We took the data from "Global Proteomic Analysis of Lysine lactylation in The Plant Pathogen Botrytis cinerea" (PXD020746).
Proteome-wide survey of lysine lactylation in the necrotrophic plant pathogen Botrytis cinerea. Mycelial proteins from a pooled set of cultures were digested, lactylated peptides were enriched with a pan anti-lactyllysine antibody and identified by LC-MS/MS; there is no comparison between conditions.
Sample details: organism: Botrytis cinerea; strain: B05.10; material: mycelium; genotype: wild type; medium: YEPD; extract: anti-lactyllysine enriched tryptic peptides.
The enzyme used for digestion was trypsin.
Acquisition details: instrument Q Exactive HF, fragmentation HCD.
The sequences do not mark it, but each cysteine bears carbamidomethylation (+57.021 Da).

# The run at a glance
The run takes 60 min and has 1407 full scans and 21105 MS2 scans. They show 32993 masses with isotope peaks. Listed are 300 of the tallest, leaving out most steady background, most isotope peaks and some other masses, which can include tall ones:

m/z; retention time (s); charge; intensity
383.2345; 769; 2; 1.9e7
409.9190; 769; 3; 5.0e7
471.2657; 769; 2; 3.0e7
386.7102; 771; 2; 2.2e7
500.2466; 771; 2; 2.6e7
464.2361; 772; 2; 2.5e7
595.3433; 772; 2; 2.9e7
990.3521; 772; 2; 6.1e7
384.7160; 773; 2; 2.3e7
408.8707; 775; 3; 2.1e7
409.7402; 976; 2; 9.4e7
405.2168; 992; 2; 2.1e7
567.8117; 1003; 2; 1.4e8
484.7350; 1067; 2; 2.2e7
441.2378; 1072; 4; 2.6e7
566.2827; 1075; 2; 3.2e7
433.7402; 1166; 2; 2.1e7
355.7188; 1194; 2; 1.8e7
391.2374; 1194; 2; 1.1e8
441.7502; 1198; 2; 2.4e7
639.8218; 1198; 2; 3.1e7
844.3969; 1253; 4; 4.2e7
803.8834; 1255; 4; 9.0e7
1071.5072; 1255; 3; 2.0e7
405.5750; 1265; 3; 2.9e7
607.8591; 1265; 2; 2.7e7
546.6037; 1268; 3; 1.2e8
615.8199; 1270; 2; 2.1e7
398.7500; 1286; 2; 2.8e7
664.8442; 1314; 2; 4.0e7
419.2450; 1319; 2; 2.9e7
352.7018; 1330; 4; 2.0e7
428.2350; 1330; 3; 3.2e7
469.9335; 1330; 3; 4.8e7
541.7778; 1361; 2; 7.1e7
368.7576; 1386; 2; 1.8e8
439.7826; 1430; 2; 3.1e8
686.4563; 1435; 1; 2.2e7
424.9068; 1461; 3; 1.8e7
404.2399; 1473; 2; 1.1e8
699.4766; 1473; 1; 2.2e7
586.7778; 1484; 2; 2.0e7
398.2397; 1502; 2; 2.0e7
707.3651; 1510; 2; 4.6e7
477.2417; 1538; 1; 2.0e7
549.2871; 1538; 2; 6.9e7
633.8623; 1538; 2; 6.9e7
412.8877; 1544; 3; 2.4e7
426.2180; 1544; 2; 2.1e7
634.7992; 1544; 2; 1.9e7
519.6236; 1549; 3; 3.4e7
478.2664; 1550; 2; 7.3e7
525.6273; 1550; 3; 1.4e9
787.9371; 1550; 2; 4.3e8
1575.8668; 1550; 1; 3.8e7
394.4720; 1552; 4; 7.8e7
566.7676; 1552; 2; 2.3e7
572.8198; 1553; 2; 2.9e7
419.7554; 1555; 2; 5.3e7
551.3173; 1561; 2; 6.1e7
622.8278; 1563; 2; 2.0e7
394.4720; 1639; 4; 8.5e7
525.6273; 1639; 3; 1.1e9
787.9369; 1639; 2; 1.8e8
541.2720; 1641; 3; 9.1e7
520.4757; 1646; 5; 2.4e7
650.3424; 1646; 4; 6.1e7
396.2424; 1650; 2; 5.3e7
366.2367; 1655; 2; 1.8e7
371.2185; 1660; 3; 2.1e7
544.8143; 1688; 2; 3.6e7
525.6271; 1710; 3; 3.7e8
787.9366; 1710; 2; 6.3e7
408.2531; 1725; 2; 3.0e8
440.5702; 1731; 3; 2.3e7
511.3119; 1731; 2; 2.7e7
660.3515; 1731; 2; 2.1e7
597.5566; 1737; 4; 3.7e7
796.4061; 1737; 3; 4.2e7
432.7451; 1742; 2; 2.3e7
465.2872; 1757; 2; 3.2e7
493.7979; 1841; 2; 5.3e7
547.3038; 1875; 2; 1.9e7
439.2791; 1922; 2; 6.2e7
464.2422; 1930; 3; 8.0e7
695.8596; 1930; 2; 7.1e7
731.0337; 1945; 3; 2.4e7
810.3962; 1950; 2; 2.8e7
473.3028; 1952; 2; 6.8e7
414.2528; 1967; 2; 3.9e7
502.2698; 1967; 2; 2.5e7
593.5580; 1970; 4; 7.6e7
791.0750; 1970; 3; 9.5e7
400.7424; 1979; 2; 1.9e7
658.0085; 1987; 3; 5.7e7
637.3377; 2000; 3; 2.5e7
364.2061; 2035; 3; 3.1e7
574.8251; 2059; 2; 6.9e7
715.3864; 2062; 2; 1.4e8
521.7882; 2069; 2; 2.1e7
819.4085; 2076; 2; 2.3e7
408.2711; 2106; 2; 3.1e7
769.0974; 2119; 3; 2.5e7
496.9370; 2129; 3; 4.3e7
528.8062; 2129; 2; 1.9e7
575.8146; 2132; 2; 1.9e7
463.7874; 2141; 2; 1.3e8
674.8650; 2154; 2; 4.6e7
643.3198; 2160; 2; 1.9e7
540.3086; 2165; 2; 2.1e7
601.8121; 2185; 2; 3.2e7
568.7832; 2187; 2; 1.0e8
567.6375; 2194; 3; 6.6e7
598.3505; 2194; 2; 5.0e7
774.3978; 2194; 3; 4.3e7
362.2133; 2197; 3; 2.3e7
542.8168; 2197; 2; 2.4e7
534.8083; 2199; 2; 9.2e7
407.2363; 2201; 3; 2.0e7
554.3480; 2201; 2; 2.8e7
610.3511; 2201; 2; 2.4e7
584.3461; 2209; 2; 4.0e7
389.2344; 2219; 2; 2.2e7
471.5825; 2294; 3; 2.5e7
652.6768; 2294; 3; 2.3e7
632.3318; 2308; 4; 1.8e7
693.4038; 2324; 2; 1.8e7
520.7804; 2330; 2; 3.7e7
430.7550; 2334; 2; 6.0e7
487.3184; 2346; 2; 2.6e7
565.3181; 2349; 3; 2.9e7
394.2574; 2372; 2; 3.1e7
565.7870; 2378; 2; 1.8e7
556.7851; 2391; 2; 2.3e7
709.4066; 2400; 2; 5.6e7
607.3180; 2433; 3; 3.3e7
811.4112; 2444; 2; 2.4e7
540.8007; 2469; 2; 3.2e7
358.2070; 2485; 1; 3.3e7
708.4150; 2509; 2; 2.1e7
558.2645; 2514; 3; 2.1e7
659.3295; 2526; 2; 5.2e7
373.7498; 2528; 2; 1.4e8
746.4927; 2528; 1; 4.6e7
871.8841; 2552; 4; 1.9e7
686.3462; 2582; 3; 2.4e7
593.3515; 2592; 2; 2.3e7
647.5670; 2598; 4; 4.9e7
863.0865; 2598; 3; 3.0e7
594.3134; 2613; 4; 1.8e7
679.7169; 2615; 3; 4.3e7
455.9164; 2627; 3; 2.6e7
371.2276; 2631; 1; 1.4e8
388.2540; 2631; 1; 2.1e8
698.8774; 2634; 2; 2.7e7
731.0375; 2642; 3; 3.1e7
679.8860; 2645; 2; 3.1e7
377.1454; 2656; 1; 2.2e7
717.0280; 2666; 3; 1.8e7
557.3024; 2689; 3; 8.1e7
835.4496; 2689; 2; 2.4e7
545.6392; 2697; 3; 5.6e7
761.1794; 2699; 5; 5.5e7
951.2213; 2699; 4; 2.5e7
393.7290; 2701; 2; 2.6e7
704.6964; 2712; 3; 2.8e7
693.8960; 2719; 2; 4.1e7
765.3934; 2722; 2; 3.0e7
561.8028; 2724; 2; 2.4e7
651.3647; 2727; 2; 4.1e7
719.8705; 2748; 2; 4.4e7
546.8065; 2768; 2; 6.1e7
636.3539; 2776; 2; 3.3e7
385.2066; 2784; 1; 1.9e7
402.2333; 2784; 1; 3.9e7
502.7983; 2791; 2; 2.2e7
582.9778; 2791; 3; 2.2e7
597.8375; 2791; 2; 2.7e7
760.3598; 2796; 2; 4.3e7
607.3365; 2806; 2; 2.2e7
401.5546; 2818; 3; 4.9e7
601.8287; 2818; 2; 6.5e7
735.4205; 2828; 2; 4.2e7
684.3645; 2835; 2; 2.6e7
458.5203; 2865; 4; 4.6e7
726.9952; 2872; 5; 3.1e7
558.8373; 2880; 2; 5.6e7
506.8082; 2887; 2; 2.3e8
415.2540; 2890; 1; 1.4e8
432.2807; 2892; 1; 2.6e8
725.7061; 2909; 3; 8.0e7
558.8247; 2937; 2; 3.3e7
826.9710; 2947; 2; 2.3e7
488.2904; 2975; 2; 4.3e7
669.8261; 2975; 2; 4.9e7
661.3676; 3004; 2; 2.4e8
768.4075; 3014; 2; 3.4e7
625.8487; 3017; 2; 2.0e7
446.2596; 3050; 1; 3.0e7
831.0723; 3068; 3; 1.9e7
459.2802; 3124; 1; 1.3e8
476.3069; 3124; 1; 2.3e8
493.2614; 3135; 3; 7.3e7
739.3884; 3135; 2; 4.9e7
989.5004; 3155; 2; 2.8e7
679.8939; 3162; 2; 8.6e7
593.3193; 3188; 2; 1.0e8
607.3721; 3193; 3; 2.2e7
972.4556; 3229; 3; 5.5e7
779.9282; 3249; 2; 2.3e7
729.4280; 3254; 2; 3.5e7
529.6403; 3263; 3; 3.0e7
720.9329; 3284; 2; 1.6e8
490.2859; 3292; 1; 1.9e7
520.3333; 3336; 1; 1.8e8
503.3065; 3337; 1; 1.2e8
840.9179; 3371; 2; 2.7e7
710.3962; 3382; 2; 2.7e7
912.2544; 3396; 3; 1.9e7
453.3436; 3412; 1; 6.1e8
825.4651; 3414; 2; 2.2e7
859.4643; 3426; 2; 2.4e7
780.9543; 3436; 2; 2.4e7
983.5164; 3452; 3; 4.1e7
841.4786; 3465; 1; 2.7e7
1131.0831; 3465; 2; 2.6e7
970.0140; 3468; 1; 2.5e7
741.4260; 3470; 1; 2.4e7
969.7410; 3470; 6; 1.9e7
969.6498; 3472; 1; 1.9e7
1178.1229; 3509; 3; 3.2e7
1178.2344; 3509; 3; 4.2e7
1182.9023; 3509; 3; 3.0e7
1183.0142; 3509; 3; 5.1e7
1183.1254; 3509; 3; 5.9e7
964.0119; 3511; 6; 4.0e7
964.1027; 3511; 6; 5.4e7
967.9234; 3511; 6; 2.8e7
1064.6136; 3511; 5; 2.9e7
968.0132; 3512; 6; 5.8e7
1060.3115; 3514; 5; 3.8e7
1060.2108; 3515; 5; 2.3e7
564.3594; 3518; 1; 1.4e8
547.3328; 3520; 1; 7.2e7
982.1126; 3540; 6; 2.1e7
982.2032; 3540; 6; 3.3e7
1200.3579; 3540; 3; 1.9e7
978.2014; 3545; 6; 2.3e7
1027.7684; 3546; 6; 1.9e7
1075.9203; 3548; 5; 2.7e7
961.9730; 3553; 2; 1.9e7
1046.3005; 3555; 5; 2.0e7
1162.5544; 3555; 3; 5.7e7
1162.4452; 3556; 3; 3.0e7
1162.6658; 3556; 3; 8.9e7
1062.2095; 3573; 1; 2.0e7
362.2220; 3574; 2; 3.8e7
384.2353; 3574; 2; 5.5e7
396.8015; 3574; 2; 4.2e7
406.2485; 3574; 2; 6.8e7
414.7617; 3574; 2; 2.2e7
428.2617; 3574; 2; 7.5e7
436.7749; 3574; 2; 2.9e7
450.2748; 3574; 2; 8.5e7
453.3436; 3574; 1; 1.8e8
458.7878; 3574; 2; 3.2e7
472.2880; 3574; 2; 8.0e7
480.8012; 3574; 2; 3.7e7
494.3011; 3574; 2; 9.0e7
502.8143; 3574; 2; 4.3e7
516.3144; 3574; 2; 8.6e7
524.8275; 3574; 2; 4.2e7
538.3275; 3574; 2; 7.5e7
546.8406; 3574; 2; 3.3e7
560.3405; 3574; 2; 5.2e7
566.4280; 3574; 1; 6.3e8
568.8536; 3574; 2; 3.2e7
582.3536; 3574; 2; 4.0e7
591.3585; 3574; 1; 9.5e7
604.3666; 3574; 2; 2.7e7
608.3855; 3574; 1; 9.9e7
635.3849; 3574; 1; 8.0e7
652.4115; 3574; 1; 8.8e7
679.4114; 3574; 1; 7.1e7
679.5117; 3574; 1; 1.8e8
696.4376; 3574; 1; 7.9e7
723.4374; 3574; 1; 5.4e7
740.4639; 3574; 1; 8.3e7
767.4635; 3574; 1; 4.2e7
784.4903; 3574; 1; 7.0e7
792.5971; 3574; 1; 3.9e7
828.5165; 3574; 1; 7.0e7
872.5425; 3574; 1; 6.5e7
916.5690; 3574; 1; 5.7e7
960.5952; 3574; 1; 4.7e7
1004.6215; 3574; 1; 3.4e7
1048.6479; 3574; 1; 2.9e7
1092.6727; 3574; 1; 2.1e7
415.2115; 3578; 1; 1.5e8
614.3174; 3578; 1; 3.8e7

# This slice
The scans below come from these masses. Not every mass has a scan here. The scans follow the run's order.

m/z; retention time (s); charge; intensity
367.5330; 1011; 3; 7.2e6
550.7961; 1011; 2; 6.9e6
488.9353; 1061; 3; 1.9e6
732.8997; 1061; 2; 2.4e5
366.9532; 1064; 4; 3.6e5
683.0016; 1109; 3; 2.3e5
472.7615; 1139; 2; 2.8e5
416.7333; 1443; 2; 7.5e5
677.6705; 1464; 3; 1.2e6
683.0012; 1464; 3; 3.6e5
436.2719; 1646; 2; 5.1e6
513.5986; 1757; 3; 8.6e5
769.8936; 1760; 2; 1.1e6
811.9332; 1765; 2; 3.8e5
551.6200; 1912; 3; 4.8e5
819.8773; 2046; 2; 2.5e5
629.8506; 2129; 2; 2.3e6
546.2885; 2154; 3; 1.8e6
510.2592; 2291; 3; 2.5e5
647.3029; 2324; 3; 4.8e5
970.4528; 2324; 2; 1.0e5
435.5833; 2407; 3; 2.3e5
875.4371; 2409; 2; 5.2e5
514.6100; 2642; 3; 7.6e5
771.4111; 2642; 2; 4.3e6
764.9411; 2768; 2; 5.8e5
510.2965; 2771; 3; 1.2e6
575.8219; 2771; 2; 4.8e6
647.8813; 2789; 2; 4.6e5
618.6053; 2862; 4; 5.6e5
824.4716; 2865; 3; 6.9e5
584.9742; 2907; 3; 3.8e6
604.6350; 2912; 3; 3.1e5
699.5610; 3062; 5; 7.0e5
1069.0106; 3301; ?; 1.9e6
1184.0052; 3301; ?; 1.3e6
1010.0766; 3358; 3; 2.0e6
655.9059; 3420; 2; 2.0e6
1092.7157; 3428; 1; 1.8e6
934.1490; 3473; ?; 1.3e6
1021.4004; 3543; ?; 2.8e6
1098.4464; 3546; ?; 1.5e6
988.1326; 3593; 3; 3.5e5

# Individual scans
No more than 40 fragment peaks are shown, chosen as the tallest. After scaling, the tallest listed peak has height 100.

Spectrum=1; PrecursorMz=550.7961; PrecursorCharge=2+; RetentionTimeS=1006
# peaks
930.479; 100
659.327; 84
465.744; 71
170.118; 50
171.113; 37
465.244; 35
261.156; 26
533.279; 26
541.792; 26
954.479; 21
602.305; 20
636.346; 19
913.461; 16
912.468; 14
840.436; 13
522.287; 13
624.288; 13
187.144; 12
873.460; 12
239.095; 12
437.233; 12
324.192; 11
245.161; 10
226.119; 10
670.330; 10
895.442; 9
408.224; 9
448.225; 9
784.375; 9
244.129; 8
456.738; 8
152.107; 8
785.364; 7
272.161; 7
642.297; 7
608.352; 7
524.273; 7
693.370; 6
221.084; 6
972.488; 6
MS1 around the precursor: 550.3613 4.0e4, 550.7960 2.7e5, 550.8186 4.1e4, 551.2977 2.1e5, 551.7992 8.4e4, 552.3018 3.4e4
Assignment: GLGK(hib)GHGFNK, high
Fragment ions: 171.113 b2, 244.129 y2-NH3, 261.156 y2, 272.161 int(GK(hib)), 408.224 y3, 437.233 y7 2+, 465.244 y4, 465.744 y8 2+, 522.287 y9 2+, 541.792 precursor-H2O 2+, 602.305 y5, 608.352 a6, 636.346 b6, 642.297 y6-NH3, 659.327 y6, 693.370 b7, 840.436 b8, 873.460 y7, 913.461 y8-NH3, 930.479 y8, 954.479 b9

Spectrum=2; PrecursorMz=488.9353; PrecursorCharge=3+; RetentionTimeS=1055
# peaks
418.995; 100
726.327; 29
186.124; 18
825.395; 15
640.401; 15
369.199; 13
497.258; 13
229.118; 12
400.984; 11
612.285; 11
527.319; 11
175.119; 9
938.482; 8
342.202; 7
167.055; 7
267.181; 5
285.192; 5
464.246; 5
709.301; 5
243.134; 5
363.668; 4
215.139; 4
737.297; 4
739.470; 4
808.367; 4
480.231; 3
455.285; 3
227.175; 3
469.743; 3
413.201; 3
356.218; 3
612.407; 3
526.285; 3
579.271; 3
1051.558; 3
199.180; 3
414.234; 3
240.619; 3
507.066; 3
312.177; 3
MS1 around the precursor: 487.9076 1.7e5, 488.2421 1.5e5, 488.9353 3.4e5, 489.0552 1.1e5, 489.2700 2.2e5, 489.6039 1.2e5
Assignment: GKVEILVNDQGHR, very high
Fragment ions: 175.119 y1, 186.124 b2, 199.180 int(IL-CO), 215.139 int(EI-CO), 227.175 int(IL), 229.118 int(VE), 240.619 y4-NH3 2+, 243.134 int(EI), 267.181 b3-H2O, 285.192 b3, 312.177 y2, 342.202 int(VEI), 356.218 int(EIL), 363.668 y6 2+, 369.199 y3, 413.201 y7 2+, 414.234 b4, 455.285 int(VEIL), 469.743 y8 2+, 480.231 y4-NH3, 497.258 y4, 526.285 y9 2+, 527.319 b5, 612.285 y5, 612.407 a6, 640.401 b6, 709.301 y6-NH3, 726.327 y6, 739.470 b7, 808.367 y7-NH3, 825.395 y7, 938.482 y8, 1051.558 y9

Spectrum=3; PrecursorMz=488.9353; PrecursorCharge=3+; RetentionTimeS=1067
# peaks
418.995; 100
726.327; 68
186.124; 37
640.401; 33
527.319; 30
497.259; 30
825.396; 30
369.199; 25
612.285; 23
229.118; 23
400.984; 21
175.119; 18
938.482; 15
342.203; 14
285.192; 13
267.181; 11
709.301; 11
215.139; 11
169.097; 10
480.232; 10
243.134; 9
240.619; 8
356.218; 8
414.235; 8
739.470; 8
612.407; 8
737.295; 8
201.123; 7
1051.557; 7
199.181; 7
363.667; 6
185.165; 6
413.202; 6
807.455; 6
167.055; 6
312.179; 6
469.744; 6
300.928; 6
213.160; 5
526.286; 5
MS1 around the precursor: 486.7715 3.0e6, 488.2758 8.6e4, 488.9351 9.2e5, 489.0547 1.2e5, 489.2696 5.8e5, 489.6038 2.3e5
Same precursor as scan 2 and at about the same time. The peaks in common include scan 2's y6, y6 2+, y7, y7 2+, y8, y8 2+, y9 and y9 2+.
Assignment: GKVEILVNDQGHR, very high
Fragment ions: 169.097 b2-NH3, 175.119 y1, 185.165 int(LV-CO), 186.124 b2, 201.123 int(VE-CO), 213.160 int(LV), 215.139 int(EI-CO), 229.118 int(VE), 240.619 y4-NH3 2+, 243.134 int(EI), 267.181 b3-H2O, 285.192 b3, 312.179 y2, 342.203 int(VEI), 356.218 int(EIL), 363.667 y6 2+, 369.199 y3, 413.202 y7 2+, 414.235 b4, 469.744 y8 2+, 480.232 y4-NH3, 497.259 y4, 526.286 y9 2+, 527.319 b5, 612.285 y5, 612.407 a6, 640.401 b6, 709.301 y6-NH3, 726.327 y6, 739.470 b7, 825.396 y7, 938.482 y8, 1051.557 y9

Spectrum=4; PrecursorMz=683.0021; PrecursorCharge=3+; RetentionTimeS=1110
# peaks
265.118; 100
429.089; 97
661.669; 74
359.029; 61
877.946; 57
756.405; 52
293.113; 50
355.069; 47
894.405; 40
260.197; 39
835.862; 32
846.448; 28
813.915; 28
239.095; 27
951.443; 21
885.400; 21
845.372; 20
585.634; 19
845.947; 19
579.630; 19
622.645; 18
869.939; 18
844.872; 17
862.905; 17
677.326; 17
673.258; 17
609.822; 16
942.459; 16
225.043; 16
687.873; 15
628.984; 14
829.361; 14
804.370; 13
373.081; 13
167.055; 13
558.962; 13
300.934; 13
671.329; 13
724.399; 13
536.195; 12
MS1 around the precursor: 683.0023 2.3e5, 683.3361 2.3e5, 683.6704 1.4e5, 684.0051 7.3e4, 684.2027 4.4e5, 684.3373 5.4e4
Assignment: YEQDHRPEM(ox)NK(hib)GTVIK, moderate
Fragment ions: 260.197 y2, 265.118 a2, 293.113 b2, 536.195 b4, 585.634 y14 3+, 609.822 y10 2+, 661.669 precursor-CH4SO 3+, 673.258 b5, 677.326 precursor-NH3 3+, 687.873 y11 2+, 724.399 y12-CH4SO 2+, 756.405 y12 2+, 813.915 y13 2+, 829.361 b6, 835.862 b13-H2O 2+, 844.872 b13 2+, 845.372 b13 2+ isotope, 845.947 y14-CH4SO 2+, 846.448 y14-CH4SO 2+ isotope, 877.946 y14 2+, 885.400 b14-H2O 2+, 894.405 b14 2+, 942.459 y15 2+

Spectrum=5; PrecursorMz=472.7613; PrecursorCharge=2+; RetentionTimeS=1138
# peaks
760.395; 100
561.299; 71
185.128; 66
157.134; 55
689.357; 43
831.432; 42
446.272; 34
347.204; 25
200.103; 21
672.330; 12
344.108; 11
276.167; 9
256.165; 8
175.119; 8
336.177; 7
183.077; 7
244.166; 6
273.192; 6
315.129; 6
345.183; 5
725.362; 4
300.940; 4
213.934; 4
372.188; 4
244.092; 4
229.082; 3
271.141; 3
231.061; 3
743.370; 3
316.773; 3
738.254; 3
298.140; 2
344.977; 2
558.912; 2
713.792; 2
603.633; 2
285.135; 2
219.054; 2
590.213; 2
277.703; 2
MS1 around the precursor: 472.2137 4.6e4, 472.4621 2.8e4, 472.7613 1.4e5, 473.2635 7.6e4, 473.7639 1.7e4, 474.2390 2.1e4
Assignment: LAAQDVATR, very high
Fragment ions: 157.134 a2, 175.119 y1, 185.128 b2, 200.103 int(AQ), 244.092 int(QD), 256.165 b3, 271.141 int(AAQ), 276.167 y2, 315.129 int(AQD), 336.177 y6-H2O 2+, 345.183 y6 2+, 347.204 y3, 372.188 y7-NH3 2+, 446.272 y4, 561.299 y5, 672.330 y6-NH3, 689.357 y6, 743.370 y7-NH3, 760.395 y7, 831.432 y8

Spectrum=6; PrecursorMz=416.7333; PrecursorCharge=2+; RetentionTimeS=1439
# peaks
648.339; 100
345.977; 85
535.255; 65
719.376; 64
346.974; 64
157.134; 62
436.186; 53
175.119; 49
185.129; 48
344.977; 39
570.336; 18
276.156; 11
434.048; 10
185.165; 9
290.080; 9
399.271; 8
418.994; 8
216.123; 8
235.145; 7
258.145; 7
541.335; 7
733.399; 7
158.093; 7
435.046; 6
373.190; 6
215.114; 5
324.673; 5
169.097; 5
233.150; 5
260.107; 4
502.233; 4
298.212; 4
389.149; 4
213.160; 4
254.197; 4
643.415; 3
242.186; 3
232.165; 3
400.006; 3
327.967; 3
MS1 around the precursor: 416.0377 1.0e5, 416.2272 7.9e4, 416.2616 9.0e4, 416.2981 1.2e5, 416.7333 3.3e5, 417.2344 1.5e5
Assignment: LAIVCEK, high
Fragment ions: 157.134 a2, 185.129 b2, 185.165 int(IV-CO), 213.160 int(IV), 258.145 y2-H2O, 260.107 int(VC), 276.156 y2, 290.080 int(CE), 298.212 b3, 324.673 y5 2+, 373.190 int(IVC), 389.149 int(VCE), 436.186 y3, 502.233 int(IVCE), 535.255 y4, 648.339 y5, 719.376 y6

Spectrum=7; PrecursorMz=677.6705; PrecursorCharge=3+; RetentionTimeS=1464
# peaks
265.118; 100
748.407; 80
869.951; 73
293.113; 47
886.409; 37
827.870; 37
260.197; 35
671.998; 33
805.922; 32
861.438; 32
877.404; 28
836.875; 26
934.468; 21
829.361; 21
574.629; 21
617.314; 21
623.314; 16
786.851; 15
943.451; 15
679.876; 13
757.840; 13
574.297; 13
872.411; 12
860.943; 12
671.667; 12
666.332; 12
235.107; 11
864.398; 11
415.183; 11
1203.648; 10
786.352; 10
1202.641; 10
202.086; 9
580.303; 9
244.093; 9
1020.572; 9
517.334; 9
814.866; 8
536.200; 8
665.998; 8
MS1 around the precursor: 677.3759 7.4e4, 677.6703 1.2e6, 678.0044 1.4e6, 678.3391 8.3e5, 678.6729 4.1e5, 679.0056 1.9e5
Assignment: YEQDHRPEMNK(hib)GTVIK, moderate
Fragment ions: 244.093 int(QD), 260.197 y2, 265.118 a2, 293.113 b2, 415.183 b6 2+, 517.334 y5, 536.200 b4, 580.303 y14 3+, 623.314 y15 3+, 671.667 precursor-H2O 3+, 671.998 precursor-NH3 3+, 679.876 y11 2+, 748.407 y12 2+, 757.840 b11 2+, 786.352 b12 2+, 786.851 b12 2+ isotope, 805.922 y13 2+, 827.870 b13-H2O 2+, 829.361 b6, 836.875 b13 2+, 860.943 y14-H2O 2+, 861.438 y14-NH3 2+, 869.951 y14 2+, 877.404 b14-H2O 2+, 886.409 b14 2+, 934.468 y15 2+, 1202.641 y10, 1203.648 y10 isotope

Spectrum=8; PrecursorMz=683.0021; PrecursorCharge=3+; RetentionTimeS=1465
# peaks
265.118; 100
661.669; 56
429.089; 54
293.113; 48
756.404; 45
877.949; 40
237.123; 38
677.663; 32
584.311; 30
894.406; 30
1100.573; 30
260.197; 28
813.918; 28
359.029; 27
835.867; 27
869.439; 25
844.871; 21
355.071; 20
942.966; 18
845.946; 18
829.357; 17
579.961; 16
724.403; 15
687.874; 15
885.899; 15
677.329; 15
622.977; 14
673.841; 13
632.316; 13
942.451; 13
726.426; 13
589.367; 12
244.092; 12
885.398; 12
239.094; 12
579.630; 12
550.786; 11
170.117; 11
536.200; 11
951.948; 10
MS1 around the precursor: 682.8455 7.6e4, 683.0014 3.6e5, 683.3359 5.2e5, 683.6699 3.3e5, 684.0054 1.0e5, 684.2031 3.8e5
Assignment: YEQDHRPEM(ox)NK(hib)GTVIK, moderate
Fragment ions: 244.092 int(QD), 260.197 y2, 265.118 a2, 293.113 b2, 536.200 b4, 661.669 precursor-CH4SO 3+, 677.329 precursor-NH3 3+, 677.663 precursor-NH3 3+ isotope, 687.874 y11 2+, 724.403 y12-CH4SO 2+, 756.404 y12 2+, 813.918 y13 2+, 829.357 b6, 835.867 b13-H2O 2+, 844.871 b13 2+, 845.946 y14-CH4SO 2+, 869.439 y14-NH3 2+, 877.949 y14 2+, 885.398 b14-H2O 2+, 885.899 b14-NH3 2+, 894.406 b14 2+

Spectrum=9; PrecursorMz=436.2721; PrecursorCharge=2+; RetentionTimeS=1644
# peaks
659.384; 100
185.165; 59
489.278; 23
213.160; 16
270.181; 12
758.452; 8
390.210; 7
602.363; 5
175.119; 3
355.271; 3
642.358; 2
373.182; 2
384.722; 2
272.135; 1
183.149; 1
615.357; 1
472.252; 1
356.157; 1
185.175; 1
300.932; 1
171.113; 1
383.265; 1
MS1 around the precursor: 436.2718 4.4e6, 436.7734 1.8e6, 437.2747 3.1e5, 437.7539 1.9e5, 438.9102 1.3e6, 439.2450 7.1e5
Assignment: LVGIVTNR, very high
Fragment ions: 171.113 int(GI), 175.119 y1, 185.165 a2, 213.160 b2, 270.181 b3, 272.135 y2-NH3, 355.271 a4, 373.182 y3-NH3, 383.265 b4, 390.210 y3, 472.252 y4-NH3, 489.278 y4, 602.363 y5, 642.358 y6-NH3, 659.384 y6, 758.452 y7

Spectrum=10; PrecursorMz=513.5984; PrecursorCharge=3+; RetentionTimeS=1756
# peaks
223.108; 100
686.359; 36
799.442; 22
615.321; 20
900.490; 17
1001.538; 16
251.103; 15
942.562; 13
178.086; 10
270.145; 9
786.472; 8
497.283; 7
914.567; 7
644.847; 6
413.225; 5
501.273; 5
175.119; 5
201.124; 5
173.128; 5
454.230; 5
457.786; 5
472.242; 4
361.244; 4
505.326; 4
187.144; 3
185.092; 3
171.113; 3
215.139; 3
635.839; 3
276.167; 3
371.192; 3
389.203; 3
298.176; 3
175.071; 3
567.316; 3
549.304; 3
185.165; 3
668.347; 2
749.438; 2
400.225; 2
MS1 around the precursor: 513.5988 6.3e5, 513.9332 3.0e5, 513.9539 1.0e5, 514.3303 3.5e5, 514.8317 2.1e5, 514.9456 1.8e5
Assignment: SYSSLTTLATTHTR, very high
Fragment ions: 173.128 int(SL-CO), 175.071 int(SS), 175.119 y1, 187.144 int(LT-CO), 201.124 int(SL), 215.139 int(LT), 223.108 a2, 251.103 b2, 276.167 y2, 389.203 int(SSLT), 400.225 y7 2+, 413.225 y3, 501.273 y9 2+, 549.304 y10-NH3 2+, 615.321 y5, 635.839 y12-H2O 2+, 644.847 y12 2+, 668.347 y6-H2O, 686.359 y6, 799.442 y7, 900.490 y8, 1001.538 y9

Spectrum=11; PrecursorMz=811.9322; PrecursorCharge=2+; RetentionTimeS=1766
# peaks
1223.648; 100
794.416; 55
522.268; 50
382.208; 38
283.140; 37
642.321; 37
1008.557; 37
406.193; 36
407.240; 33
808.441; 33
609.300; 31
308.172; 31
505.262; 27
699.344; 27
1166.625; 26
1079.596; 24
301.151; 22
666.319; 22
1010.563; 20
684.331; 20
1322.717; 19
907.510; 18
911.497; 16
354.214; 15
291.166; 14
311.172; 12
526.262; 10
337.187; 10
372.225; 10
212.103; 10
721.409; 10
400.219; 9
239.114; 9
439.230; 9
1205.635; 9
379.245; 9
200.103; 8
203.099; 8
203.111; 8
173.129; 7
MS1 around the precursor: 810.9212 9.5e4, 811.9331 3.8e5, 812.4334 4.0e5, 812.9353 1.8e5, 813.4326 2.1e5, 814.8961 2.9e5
Assignment: AGATVGSATVSTSTTALK, very high
Fragment ions: 200.103 b3, 283.140 b4-H2O, 301.151 b4, 372.225 a5, 382.208 b5-H2O, 400.219 b5, 439.230 b6-H2O, 526.262 b7-H2O, 721.409 y7, 808.441 y8, 907.510 y9, 1008.557 y10, 1079.596 y11, 1166.625 y12, 1205.635 y13-H2O, 1223.648 y13, 1322.717 y14

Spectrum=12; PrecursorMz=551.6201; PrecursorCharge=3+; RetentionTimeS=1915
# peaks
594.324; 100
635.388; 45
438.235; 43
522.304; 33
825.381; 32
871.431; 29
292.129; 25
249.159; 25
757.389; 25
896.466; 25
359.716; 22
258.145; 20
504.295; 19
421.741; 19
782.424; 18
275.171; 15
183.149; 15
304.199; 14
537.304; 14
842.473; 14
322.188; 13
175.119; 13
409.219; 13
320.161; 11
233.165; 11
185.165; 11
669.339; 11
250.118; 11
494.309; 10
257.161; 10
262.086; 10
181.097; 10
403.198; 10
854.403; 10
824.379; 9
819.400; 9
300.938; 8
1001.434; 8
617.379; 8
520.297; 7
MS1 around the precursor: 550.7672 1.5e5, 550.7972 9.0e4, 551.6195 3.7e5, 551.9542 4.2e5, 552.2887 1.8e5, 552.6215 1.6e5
Assignment: LAHSLIM(ox)NYGVYQK, very high
Fragment ions: 257.161 y2-H2O, 258.145 y2-NH3, 262.086 int(M(ox)N), 275.171 y2, 292.129 int(YQ), 320.161 int(YGV), 322.188 b3, 409.219 b4, 438.235 y3, 494.309 a5, 504.295 b5-H2O, 522.304 b5, 537.304 y4, 594.324 y5, 617.379 b6-H2O, 635.388 b6, 757.389 y6, 782.424 b7, 854.403 y7-NH3, 871.431 y7, 896.466 b8, 1001.434 y8-NH3

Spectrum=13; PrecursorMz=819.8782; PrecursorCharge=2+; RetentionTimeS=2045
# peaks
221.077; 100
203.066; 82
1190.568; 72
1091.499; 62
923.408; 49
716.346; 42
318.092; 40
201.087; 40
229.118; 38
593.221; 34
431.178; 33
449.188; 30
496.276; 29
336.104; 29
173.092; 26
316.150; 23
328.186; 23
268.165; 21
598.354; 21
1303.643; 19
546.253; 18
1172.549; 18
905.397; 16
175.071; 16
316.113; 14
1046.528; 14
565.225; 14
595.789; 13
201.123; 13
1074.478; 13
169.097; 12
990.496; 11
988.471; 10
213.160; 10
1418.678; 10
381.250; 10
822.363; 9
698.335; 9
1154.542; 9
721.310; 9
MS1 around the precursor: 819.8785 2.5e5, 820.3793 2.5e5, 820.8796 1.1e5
Assignment: AEDNYKTTPAVLDSD, very high
Fragment ions: 169.097 int(PA), 173.092 a2, 201.087 b2, 201.123 int(LD-CO), 203.066 y2-H2O, 213.160 int(VL), 221.077 y2, 229.118 int(LD), 268.165 int(PAV), 316.113 b3, 316.150 int(LDS), 318.092 y3-H2O, 328.186 int(VLD), 336.104 y3, 381.250 int(PAVL), 431.178 y4-H2O, 449.188 y4, 496.276 int(PAVLD), 546.253 b10 2+, 565.225 a5, 593.221 b5, 595.789 b11 2+, 698.335 y7-H2O, 716.346 y7, 721.310 b6, 822.363 b7, 905.397 b8-H2O, 923.408 b8, 1046.528 y10, 1074.478 b10-NH3, 1091.499 b10, 1172.549 b11-H2O, 1190.568 b11, 1303.643 b12, 1418.678 b13

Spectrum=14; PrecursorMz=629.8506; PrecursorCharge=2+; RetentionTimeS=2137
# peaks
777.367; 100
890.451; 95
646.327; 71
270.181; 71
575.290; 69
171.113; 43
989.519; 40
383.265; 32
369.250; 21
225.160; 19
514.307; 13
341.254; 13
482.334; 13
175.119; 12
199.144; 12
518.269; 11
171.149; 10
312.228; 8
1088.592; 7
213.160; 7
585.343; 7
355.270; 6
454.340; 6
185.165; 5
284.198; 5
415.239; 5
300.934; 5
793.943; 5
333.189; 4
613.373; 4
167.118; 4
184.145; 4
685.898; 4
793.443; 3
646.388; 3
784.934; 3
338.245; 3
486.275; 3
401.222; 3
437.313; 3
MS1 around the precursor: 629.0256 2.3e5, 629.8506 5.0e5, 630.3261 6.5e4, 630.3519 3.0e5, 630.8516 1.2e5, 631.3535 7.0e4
Assignment: VAVVLMAGGQGTR, very high
Fragment ions: 171.113 b2, 171.149 int(VV-CO), 175.119 y1, 185.165 int(VL-CO), 199.144 int(VV), 213.160 int(VL), 270.181 b3, 312.228 int(VVL), 333.189 y3, 341.254 a4, 369.250 b4, 383.265 int(AVVL), 415.239 int(VLMA), 454.340 a5, 482.334 b5, 518.269 y5, 575.290 y6, 613.373 b6, 646.327 y7, 777.367 y8, 890.451 y9, 989.519 y10, 1088.592 y11

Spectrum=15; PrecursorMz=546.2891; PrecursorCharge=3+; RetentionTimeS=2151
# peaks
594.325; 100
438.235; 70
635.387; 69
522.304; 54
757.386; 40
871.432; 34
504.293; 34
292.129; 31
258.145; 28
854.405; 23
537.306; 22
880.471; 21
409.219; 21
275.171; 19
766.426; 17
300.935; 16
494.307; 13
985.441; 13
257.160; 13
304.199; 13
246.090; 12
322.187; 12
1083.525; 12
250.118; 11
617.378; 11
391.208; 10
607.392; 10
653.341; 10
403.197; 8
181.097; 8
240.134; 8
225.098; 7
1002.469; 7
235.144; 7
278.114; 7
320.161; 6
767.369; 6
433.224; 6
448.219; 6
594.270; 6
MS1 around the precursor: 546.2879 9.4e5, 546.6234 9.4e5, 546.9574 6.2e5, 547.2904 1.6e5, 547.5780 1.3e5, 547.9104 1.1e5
Against scan 12, the neutral mass is about 15.99 Da lighter. The peaks in common include that scan's b5, b6, y2, y3, y4, y5, y6 and y7. Shifted by that mass: scan 12's b7 to 766.426, b8 to 880.471.
Assignment: LAHSLIMNYGVYQK, very high
Fragment ions: 225.098 int(HS), 246.090 int(MN), 250.118 int(NY-CO), 257.160 y2-H2O, 258.145 y2-NH3, 275.171 y2, 278.114 int(NY), 292.129 int(YQ), 320.161 int(YGV), 322.187 b3, 391.208 b4-H2O, 409.219 b4, 438.235 y3, 448.219 int(GVYQ), 494.307 a5, 504.293 b5-H2O, 522.304 b5, 537.306 y4, 594.325 y5, 607.392 a6, 617.378 b6-H2O, 635.387 b6, 757.386 y6, 766.426 b7, 854.405 y7-NH3, 871.432 y7, 880.471 b8, 985.441 y8-NH3, 1002.469 y8, 1083.525 b10-NH3

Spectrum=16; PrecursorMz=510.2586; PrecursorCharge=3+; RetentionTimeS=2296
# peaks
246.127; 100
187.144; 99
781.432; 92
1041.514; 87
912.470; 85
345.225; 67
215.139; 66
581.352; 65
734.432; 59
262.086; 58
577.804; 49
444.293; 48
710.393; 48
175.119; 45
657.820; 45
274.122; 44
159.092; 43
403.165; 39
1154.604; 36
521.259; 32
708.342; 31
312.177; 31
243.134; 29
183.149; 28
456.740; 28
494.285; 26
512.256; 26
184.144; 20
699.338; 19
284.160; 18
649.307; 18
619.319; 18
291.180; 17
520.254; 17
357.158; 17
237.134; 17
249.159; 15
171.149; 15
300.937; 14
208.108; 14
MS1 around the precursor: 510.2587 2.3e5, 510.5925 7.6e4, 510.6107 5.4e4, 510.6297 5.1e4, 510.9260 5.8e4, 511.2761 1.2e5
Assignment: ITCLEMAEHVGIR, very high
Fragment ions: 175.119 y1, 187.144 a2, 215.139 b2, 237.134 int(HV), 243.134 int(LE), 246.127 int(CL-CO), 262.086 int(TC), 274.122 int(CL), 291.180 y5 2+, 345.225 y3, 357.158 b3-H2O, 403.165 int(CLE), 444.293 y4, 456.740 y8 2+, 512.256 y9-H2O 2+, 521.259 y9 2+, 577.804 y10 2+, 581.352 y5, 649.307 y11-NH3 2+, 657.820 y11 2+, 699.338 y12-H2O 2+, 708.342 y12 2+, 710.393 y6, 781.432 y7, 912.470 y8, 1041.514 y9, 1154.604 y10

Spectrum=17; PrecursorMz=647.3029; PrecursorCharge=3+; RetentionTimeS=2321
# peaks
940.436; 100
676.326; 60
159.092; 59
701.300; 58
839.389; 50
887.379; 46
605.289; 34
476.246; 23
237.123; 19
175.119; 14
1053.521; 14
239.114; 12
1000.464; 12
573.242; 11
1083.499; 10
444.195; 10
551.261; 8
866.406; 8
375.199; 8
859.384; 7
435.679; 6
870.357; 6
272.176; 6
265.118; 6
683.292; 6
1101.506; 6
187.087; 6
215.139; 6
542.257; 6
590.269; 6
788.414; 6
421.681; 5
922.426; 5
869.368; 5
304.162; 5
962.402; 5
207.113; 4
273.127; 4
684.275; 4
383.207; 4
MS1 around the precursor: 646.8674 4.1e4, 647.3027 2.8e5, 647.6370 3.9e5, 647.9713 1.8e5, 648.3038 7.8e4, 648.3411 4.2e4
Assignment: THGNYQWITYAETAER, very high
Fragment ions: 159.092 immonium W, 175.119 y1, 215.139 int(IT), 237.123 int(TY-CO), 239.114 b2, 265.118 int(TY), 304.162 y2, 375.199 y3, 435.679 b7-NH3 2+, 444.195 b7 2+, 476.246 y4, 542.257 b9-H2O 2+, 551.261 b9 2+, 573.242 b5, 605.289 y5, 676.326 y6, 683.292 b6-H2O, 684.275 b6-NH3, 701.300 b6, 839.389 y7, 859.384 a7, 869.368 b7-H2O, 870.357 b7-NH3, 887.379 b7, 922.426 y8-H2O, 940.436 y8, 1000.464 b8, 1053.521 y9, 1083.499 b9-H2O, 1101.506 b9

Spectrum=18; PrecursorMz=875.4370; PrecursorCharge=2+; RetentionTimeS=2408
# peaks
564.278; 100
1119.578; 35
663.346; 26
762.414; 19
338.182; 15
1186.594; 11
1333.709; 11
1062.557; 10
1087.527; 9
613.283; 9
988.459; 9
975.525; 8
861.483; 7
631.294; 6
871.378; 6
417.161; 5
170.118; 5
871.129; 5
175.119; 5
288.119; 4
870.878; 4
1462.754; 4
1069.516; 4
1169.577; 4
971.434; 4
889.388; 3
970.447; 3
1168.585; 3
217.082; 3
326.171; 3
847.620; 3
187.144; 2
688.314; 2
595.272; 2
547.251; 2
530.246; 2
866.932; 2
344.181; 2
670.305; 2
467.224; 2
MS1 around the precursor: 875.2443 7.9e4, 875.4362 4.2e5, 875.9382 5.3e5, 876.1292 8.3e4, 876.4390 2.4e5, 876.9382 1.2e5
Assignment: TDAEK(hib)GSNVVVPEYR, high
Fragment ions: 175.119 y1, 217.082 b2, 288.119 b3, 326.171 int(VPE), 338.182 y2, 344.181 int(EK(hib)), 417.161 b4, 467.224 y3, 530.246 int(DAEK(hib)), 547.251 y4-NH3, 564.278 y4, 613.283 b5-H2O, 631.294 b5, 663.346 y5, 670.305 b6-H2O, 688.314 b6, 762.414 y6, 861.483 y7, 871.378 b8-H2O, 889.388 b8, 970.447 b9-H2O, 971.434 b9-NH3, 975.525 y8, 988.459 b9, 1062.557 y9, 1069.516 b10-H2O, 1087.527 b10, 1119.578 y10, 1168.585 b11-H2O, 1169.577 b11-NH3, 1186.594 b11, 1333.709 y11, 1462.754 y12

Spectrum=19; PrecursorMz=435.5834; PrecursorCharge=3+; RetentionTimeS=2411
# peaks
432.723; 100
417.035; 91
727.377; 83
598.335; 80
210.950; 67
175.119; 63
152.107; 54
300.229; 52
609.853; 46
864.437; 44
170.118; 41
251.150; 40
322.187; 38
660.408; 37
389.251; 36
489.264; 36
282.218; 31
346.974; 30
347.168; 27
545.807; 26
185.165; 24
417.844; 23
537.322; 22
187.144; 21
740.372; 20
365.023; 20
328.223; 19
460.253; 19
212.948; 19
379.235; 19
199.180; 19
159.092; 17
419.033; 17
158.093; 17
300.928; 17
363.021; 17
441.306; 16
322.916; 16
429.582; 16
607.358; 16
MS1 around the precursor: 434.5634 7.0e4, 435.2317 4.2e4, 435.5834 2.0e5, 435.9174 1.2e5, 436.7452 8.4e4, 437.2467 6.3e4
Assignment: K(hib)LIHEYLFR, high
Fragment ions: 158.093 y1-NH3, 175.119 y1, 187.144 a1, 251.150 int(IH), 300.229 a2, 322.187 y2, 328.223 b2, 429.582 precursor-H2O 3+, 432.723 y6 2+, 441.306 b3, 489.264 y7 2+, 545.807 y8 2+, 598.335 y4, 727.377 y5, 864.437 y6

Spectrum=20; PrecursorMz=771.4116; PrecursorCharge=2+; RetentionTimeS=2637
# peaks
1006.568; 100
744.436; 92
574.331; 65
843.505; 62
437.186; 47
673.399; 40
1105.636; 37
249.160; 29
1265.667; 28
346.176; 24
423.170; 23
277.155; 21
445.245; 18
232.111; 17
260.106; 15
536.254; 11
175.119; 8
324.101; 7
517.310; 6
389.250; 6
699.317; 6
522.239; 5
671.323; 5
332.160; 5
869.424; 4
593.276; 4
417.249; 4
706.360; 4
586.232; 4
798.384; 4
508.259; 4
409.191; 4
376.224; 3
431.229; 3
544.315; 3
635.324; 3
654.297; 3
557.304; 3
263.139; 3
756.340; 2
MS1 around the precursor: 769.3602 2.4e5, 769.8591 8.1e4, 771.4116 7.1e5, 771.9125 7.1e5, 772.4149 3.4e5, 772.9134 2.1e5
Assignment: LYCVYVAVGQK(hib)R, high
Fragment ions: 175.119 y1, 232.111 int(CV-CO), 249.160 a2, 260.106 int(CV), 263.139 int(VY), 277.155 b2, 324.101 int(YC), 389.250 y2, 409.191 a3, 423.170 int(YCV), 437.186 b3, 508.259 a4, 517.310 y3, 522.239 int(CVYV), 536.254 b4, 557.304 y4-NH3, 574.331 y4, 586.232 int(YCVY), 671.323 a5, 673.399 y5, 699.317 b5, 706.360 y11-NH3 2+, 744.436 y6, 798.384 b6, 843.505 y7, 869.424 b7, 1006.568 y8, 1105.636 y9, 1265.667 y10

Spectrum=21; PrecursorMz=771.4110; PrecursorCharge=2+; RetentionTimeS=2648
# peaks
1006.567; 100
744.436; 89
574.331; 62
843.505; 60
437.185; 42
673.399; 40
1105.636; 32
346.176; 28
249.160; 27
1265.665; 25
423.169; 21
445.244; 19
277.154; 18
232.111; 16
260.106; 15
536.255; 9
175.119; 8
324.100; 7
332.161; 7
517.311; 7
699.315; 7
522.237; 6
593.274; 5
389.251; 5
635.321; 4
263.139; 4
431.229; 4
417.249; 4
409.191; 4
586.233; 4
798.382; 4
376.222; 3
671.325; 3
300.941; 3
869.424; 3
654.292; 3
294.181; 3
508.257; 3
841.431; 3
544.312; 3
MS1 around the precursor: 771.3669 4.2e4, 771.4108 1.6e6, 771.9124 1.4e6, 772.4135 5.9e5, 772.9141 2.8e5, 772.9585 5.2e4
The same precursor as scan 20 and at about the same time. The peaks in common include that scan's y3, y4, y5, y6, y7, y8, y9 and y10.
Assignment: LYCVYVAVGQK(hib)R, high
Fragment ions: 175.119 y1, 232.111 int(CV-CO), 249.160 a2, 260.106 int(CV), 263.139 int(VY), 277.154 b2, 324.100 int(YC), 389.251 y2, 409.191 a3, 423.169 int(YCV), 437.185 b3, 508.257 a4, 517.311 y3, 522.237 int(CVYV), 536.255 b4, 574.331 y4, 586.233 int(YCVY), 671.325 a5, 673.399 y5, 699.315 b5, 744.436 y6, 798.382 b6, 841.431 a7, 843.505 y7, 869.424 b7, 1006.567 y8, 1105.636 y9, 1265.665 y10

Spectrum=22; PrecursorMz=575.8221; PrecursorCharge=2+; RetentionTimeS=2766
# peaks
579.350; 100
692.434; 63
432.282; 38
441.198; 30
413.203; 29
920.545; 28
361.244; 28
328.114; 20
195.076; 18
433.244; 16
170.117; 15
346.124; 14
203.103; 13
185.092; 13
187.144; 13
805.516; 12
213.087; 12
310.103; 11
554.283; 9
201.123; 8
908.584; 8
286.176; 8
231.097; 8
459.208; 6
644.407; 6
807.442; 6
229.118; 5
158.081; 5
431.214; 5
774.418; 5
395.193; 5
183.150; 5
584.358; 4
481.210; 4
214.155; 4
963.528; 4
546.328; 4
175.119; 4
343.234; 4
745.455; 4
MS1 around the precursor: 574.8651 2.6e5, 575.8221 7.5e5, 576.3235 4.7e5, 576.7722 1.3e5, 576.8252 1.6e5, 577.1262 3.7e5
Assignment: ETDLLFAK(hib)K, high
Fragment ions: 201.123 int(DL-CO), 203.103 a2, 213.087 b2-H2O, 229.118 int(DL), 231.097 b2, 286.176 int(AK(hib)), 328.114 b3-H2O, 343.234 y2-H2O, 346.124 b3, 361.244 y2, 431.214 a4, 432.282 y3, 433.244 int(FAK(hib)), 441.198 b4-H2O, 459.208 b4, 546.328 int(LFAK(hib)), 554.283 b5-H2O, 579.350 y4, 692.434 y5, 805.516 y6, 920.545 y7

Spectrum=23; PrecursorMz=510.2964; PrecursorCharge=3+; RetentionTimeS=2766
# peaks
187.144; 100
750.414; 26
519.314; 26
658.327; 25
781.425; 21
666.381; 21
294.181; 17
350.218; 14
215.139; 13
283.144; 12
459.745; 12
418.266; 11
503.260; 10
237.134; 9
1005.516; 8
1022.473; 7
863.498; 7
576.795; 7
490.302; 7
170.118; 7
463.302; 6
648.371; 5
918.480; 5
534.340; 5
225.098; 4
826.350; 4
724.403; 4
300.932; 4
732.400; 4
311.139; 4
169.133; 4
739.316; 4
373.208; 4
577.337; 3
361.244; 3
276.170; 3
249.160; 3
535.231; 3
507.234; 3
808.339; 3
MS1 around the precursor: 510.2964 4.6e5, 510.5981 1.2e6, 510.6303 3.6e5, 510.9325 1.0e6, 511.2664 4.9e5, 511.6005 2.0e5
Assignment: VHLIATDIFTGK(hib)K, high
Fragment ions: 237.134 b2, 350.218 b3, 361.244 y2, 373.208 int(TGK(hib)), 418.266 y3, 463.302 b4, 519.314 y4, 534.340 b5, 648.371 y5-H2O, 666.381 y5, 732.400 b7-H2O, 750.414 b7, 863.498 b8

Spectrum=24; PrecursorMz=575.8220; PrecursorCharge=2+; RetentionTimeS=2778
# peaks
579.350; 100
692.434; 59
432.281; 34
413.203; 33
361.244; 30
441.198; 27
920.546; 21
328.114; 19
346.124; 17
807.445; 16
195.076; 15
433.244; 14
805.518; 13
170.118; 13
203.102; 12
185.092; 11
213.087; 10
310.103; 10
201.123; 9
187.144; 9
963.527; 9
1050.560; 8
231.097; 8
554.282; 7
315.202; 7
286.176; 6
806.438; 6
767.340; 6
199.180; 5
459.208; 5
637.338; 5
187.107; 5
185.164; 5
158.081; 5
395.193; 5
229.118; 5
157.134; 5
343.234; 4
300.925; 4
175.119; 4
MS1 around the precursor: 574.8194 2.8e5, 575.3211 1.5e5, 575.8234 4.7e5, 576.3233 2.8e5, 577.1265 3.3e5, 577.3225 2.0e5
Same precursor as scan 22 and at about the same time. Recurring here: that scan's b3, b4, y2, y3, y4, y5, y6 and y7.
Assignment: ETDLLFAK(hib)K, moderate; or ETDLLFAKK(hib), very low
The fragments leave the site open.
Fragment ions (best match): 201.123 int(DL-CO), 203.102 a2, 213.087 b2-H2O, 229.118 int(DL), 231.097 b2, 286.176 int(AK(hib)), 328.114 b3-H2O, 343.234 y2-H2O, 346.124 b3, 361.244 y2, 432.281 y3, 433.244 int(FAK(hib)), 441.198 b4-H2O, 459.208 b4, 554.282 b5-H2O, 579.350 y4, 692.434 y5, 805.518 y6, 920.546 y7

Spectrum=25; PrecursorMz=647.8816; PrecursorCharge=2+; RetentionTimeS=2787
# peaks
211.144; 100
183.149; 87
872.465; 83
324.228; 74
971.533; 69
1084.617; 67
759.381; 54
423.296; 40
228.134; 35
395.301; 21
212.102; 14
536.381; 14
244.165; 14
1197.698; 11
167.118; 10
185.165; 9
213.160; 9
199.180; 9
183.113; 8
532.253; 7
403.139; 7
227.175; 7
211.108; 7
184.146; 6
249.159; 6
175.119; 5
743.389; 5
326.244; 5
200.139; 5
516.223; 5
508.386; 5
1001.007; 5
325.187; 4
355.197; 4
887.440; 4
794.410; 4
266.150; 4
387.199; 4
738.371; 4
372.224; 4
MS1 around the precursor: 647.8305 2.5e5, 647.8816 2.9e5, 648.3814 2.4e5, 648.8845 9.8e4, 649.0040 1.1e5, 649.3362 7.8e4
Assignment: unknown

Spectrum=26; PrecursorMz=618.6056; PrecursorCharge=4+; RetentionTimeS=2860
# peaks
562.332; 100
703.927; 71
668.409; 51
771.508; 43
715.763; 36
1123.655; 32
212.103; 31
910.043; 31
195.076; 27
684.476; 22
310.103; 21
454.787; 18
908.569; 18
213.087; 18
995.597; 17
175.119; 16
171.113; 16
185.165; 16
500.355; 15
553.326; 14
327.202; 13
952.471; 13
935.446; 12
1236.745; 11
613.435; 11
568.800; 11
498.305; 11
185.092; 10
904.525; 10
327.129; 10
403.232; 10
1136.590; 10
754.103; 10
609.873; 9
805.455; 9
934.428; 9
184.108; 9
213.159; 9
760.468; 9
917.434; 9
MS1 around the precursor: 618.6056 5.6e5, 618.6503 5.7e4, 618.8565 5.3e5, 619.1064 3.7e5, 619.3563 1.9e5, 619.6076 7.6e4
Assignment: NPDPTKPTTIAVIGASHSAILVLR, very high
Fragment ions: 171.113 int(AV), 175.119 y1, 184.108 a2, 185.092 int(PD-CO), 185.165 int(VI-CO), 195.076 b2-NH3, 212.103 b2, 213.087 int(PD), 213.159 int(VI), 310.103 b3-NH3, 327.129 b3, 327.202 int(PTK), 454.787 y8 2+, 498.305 y9 2+, 500.355 y4, 553.326 y11-H2O 2+, 562.332 y11 2+, 568.800 b11 2+, 609.873 y12-H2O 2+, 613.435 y5, 668.409 y13 2+, 684.476 y6, 703.927 y14 2+, 715.763 y21 3+, 754.103 y22 3+, 760.468 y15 2+, 771.508 y7, 908.569 y8, 910.043 y18 2+, 935.446 b9-NH3, 952.471 b9, 995.597 y9, 1123.655 y11, 1136.590 b11, 1236.745 y12

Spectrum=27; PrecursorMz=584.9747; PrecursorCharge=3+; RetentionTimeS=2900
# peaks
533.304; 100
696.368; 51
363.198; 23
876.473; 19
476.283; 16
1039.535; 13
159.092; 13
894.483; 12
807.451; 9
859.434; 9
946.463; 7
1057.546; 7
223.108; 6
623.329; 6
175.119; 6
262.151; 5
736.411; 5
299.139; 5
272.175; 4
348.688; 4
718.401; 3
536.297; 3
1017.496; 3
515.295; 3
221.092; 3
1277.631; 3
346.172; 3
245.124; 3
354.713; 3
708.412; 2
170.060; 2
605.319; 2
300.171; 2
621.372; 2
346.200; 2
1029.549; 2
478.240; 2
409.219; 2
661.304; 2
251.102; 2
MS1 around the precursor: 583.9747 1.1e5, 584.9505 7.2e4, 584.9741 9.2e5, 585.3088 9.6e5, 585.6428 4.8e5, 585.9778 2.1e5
Assignment: WLVHSIASYYGLTSR, very high
Fragment ions: 159.092 immonium W, 175.119 y1, 221.092 int(YG), 223.108 int(SY-CO), 245.124 y2-NH3, 251.102 int(SY), 262.151 y2, 272.175 a2, 300.171 b2, 346.172 y3-NH3, 348.688 y6 2+, 363.198 y3, 409.219 int(HSIA), 476.283 y4, 515.295 y5-H2O, 533.304 y5, 536.297 b4, 605.319 b5-H2O, 623.329 b5, 696.368 y6, 718.401 b6-H2O, 736.411 b6, 807.451 b7, 859.434 y7, 876.473 b8-H2O, 894.483 b8, 946.463 y8, 1017.496 y9, 1029.549 a9, 1039.535 b9-H2O, 1057.546 b9, 1277.631 b11

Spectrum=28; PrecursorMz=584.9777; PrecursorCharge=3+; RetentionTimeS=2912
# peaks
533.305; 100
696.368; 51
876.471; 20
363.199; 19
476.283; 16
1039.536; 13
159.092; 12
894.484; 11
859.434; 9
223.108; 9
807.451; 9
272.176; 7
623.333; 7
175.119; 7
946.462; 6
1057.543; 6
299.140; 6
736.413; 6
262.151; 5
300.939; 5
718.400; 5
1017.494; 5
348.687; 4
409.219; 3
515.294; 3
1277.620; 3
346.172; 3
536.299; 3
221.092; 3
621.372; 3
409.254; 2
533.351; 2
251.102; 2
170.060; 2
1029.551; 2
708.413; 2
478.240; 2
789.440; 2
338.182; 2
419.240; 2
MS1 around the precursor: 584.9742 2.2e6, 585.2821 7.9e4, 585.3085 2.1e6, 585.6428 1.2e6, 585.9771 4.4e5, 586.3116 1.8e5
Same precursor as scan 27 and at about the same time. Shared peaks include scan 27's y3, y4, y5, y6, y6 2+, y7, y8 and y9.
Assignment: WLVHSIASYYGLTSR, high
Fragment ions: 159.092 immonium W, 175.119 y1, 221.092 int(YG), 223.108 int(SY-CO), 251.102 int(SY), 262.151 y2, 272.176 a2, 338.182 int(HSI), 346.172 y3-NH3, 348.687 y6 2+, 363.199 y3, 409.219 int(HSIA), 476.283 y4, 515.294 y5-H2O, 533.305 y5, 536.299 b4, 623.333 b5, 696.368 y6, 718.400 b6-H2O, 736.413 b6, 789.440 b7-H2O, 807.451 b7, 859.434 y7, 876.471 b8-H2O, 894.484 b8, 946.462 y8, 1017.494 y9, 1029.551 a9, 1039.536 b9-H2O, 1057.543 b9, 1277.620 b11

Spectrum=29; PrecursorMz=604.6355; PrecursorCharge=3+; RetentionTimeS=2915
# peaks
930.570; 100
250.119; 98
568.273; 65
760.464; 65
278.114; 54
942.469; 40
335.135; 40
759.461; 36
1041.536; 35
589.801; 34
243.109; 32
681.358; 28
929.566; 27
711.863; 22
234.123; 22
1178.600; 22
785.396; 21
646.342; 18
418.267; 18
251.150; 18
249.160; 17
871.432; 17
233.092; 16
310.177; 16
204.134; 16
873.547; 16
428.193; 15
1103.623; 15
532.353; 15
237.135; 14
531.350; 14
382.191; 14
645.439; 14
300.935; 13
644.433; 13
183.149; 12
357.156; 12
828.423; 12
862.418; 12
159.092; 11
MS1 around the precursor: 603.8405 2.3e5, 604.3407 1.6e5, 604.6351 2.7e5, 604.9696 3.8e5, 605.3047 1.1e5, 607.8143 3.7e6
Assignment: AGNFMIHVNFLGSNYK, very high
Fragment ions: 243.109 b3, 310.177 y2, 382.191 int(MIH), 568.273 y5, 589.801 y10 2+, 646.342 y11 2+, 681.358 y6, 711.863 y12 2+, 785.396 y13 2+, 828.423 y7, 862.418 y15-NH3 2+, 942.469 y8, 1041.536 y9, 1178.600 y10

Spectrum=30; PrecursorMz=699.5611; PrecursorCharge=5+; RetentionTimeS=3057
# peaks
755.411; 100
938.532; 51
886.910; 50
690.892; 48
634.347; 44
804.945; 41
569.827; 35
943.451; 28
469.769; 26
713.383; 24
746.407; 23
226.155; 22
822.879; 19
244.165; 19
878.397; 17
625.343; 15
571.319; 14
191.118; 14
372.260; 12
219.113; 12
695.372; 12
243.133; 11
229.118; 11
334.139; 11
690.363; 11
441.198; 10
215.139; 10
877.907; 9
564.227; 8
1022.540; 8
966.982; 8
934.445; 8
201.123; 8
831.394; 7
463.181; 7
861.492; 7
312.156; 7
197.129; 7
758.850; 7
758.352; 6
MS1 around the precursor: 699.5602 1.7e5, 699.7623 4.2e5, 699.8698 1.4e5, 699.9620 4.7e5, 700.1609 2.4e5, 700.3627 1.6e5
Assignment: FADETFNEK(hib)HPIEQLVEIESIPKPEDKPK, very low
Fragment ions: 191.118 a2, 201.123 int(SI), 215.139 int(IE-CO), 219.113 b2, 226.155 y2-H2O, 229.118 int(VE), 243.133 int(IE), 244.165 y2, 334.139 b3, 372.260 y3, 463.181 b4, 469.769 y8 2+, 564.227 b5, 569.827 y10 2+, 625.343 y11-H2O 2+, 634.347 y11 2+, 690.892 y12 2+, 695.372 y6-H2O, 713.383 y6, 746.407 y13-H2O 2+, 755.411 y13 2+, 758.352 b12 2+, 758.850 b12 2+ isotope, 804.945 y14 2+, 822.879 b13 2+, 861.492 y15 2+, 877.907 b14-H2O 2+, 878.397 b14-NH3 2+, 886.910 b14 2+, 934.445 b15-H2O 2+, 938.532 y8, 943.451 b15 2+

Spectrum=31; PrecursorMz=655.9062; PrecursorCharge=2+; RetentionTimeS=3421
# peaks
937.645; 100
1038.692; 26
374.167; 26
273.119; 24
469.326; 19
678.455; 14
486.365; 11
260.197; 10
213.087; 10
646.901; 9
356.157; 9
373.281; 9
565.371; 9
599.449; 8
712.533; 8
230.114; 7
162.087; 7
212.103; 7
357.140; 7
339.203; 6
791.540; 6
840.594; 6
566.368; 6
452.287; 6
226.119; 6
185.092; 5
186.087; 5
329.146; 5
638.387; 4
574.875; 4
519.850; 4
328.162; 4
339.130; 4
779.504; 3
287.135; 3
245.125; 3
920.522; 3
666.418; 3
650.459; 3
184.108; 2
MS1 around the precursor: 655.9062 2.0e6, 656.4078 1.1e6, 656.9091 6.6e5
Assignment: SGQTPQLLLLLK, very high
Fragment ions: 186.087 int(GQ), 212.103 int(QT-H2O), 226.119 int(PQ), 230.114 int(QT), 245.125 a3, 260.197 y2, 273.119 b3, 287.135 int(GQT), 339.203 int(PQL), 356.157 b4-H2O, 357.140 b4-NH3, 373.281 y3, 374.167 b4, 452.287 int(PQLL), 469.326 y8 2+, 486.365 y4, 519.850 y9 2+, 565.371 int(PQLLL), 574.875 y10-H2O 2+, 599.449 y5, 646.901 precursor-H2O 2+, 678.455 int(PQLLLL), 712.533 y6, 840.594 y7, 920.522 b9-H2O, 937.645 y8, 1038.692 y9

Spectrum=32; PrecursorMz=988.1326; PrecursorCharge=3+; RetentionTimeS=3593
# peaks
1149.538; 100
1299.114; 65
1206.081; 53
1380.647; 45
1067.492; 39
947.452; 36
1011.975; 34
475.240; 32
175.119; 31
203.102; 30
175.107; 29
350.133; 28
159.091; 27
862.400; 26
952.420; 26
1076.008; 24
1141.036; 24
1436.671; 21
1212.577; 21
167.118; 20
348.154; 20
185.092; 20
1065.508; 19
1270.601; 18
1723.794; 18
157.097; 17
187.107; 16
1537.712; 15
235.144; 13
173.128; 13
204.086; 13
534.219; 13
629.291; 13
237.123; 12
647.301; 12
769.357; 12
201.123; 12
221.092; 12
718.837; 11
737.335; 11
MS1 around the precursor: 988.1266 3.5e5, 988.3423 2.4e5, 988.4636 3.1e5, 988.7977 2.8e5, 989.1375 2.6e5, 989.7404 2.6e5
Assignment: TTYGELFQEGIWTHSFLNTFDYHR, very high
Fragment ions: 159.091 immonium W, 175.107 a2, 175.119 y1, 185.092 b2-H2O, 203.102 b2, 221.092 int(YG), 348.154 b3-H2O, 350.133 int(YGE), 475.240 y3, 534.219 b5-H2O, 647.301 b6-H2O, 718.837 y11 2+, 737.335 y5, 769.357 y12 2+, 862.400 y13 2+, 947.452 y15 2+, 952.420 y7, 1011.975 y16 2+, 1065.508 y8, 1067.492 y17-NH3 2+, 1076.008 y17 2+, 1149.538 y18 2+, 1206.081 y19 2+, 1212.577 y9, 1270.601 y20 2+, 1299.114 y21 2+, 1380.647 y22 2+, 1436.671 y11, 1537.712 y12, 1723.794 y13

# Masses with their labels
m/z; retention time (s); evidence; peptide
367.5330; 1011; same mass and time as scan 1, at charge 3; GLGK(hib)GHGFNK
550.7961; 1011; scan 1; GLGK(hib)GHGFNK
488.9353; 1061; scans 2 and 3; GKVEILVNDQGHR
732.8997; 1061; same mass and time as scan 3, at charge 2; GKVEILVNDQGHR
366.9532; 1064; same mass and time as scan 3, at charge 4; GKVEILVNDQGHR
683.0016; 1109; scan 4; YEQDHRPEM(ox)NK(hib)GTVIK (uncertain)
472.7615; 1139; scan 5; LAAQDVATR
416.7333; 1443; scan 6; LAIVCEK
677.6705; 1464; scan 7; YEQDHRPEMNK(hib)GTVIK (uncertain)
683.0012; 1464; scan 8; YEQDHRPEM(ox)NK(hib)GTVIK (uncertain)
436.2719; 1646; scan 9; LVGIVTNR
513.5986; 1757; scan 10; SYSSLTTLATTHTR
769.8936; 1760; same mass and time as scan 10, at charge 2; SYSSLTTLATTHTR
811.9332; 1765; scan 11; AGATVGSATVSTSTTALK
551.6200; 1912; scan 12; LAHSLIM(ox)NYGVYQK
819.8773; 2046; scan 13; AEDNYKTTPAVLDSD
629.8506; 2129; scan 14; VAVVLMAGGQGTR
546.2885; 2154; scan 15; LAHSLIMNYGVYQK
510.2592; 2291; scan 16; ITCLEMAEHVGIR
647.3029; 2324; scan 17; THGNYQWITYAETAER
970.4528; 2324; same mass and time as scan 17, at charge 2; THGNYQWITYAETAER
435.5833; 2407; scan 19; K(hib)LIHEYLFR
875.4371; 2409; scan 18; TDAEK(hib)GSNVVVPEYR
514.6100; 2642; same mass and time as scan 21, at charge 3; LYCVYVAVGQK(hib)R
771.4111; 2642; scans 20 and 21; LYCVYVAVGQK(hib)R
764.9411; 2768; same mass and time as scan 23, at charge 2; VHLIATDIFTGK(hib)K
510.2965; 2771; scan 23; VHLIATDIFTGK(hib)K
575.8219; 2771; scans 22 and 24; ETDLLFAK(hib)K
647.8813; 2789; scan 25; unknown
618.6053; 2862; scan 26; NPDPTKPTTIAVIGASHSAILVLR
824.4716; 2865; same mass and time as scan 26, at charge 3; NPDPTKPTTIAVIGASHSAILVLR
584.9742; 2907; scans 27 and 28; WLVHSIASYYGLTSR
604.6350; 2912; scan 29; AGNFMIHVNFLGSNYK
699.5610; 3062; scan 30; FADETFNEK(hib)HPIEQLVEIESIPKPEDKPK (only a guess)
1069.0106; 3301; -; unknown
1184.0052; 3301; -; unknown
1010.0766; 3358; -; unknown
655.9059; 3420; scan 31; SGQTPQLLLLLK
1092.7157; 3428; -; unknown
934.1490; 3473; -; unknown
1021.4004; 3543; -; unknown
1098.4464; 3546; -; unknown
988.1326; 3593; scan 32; TTYGELFQEGIWTHSFLNTFDYHR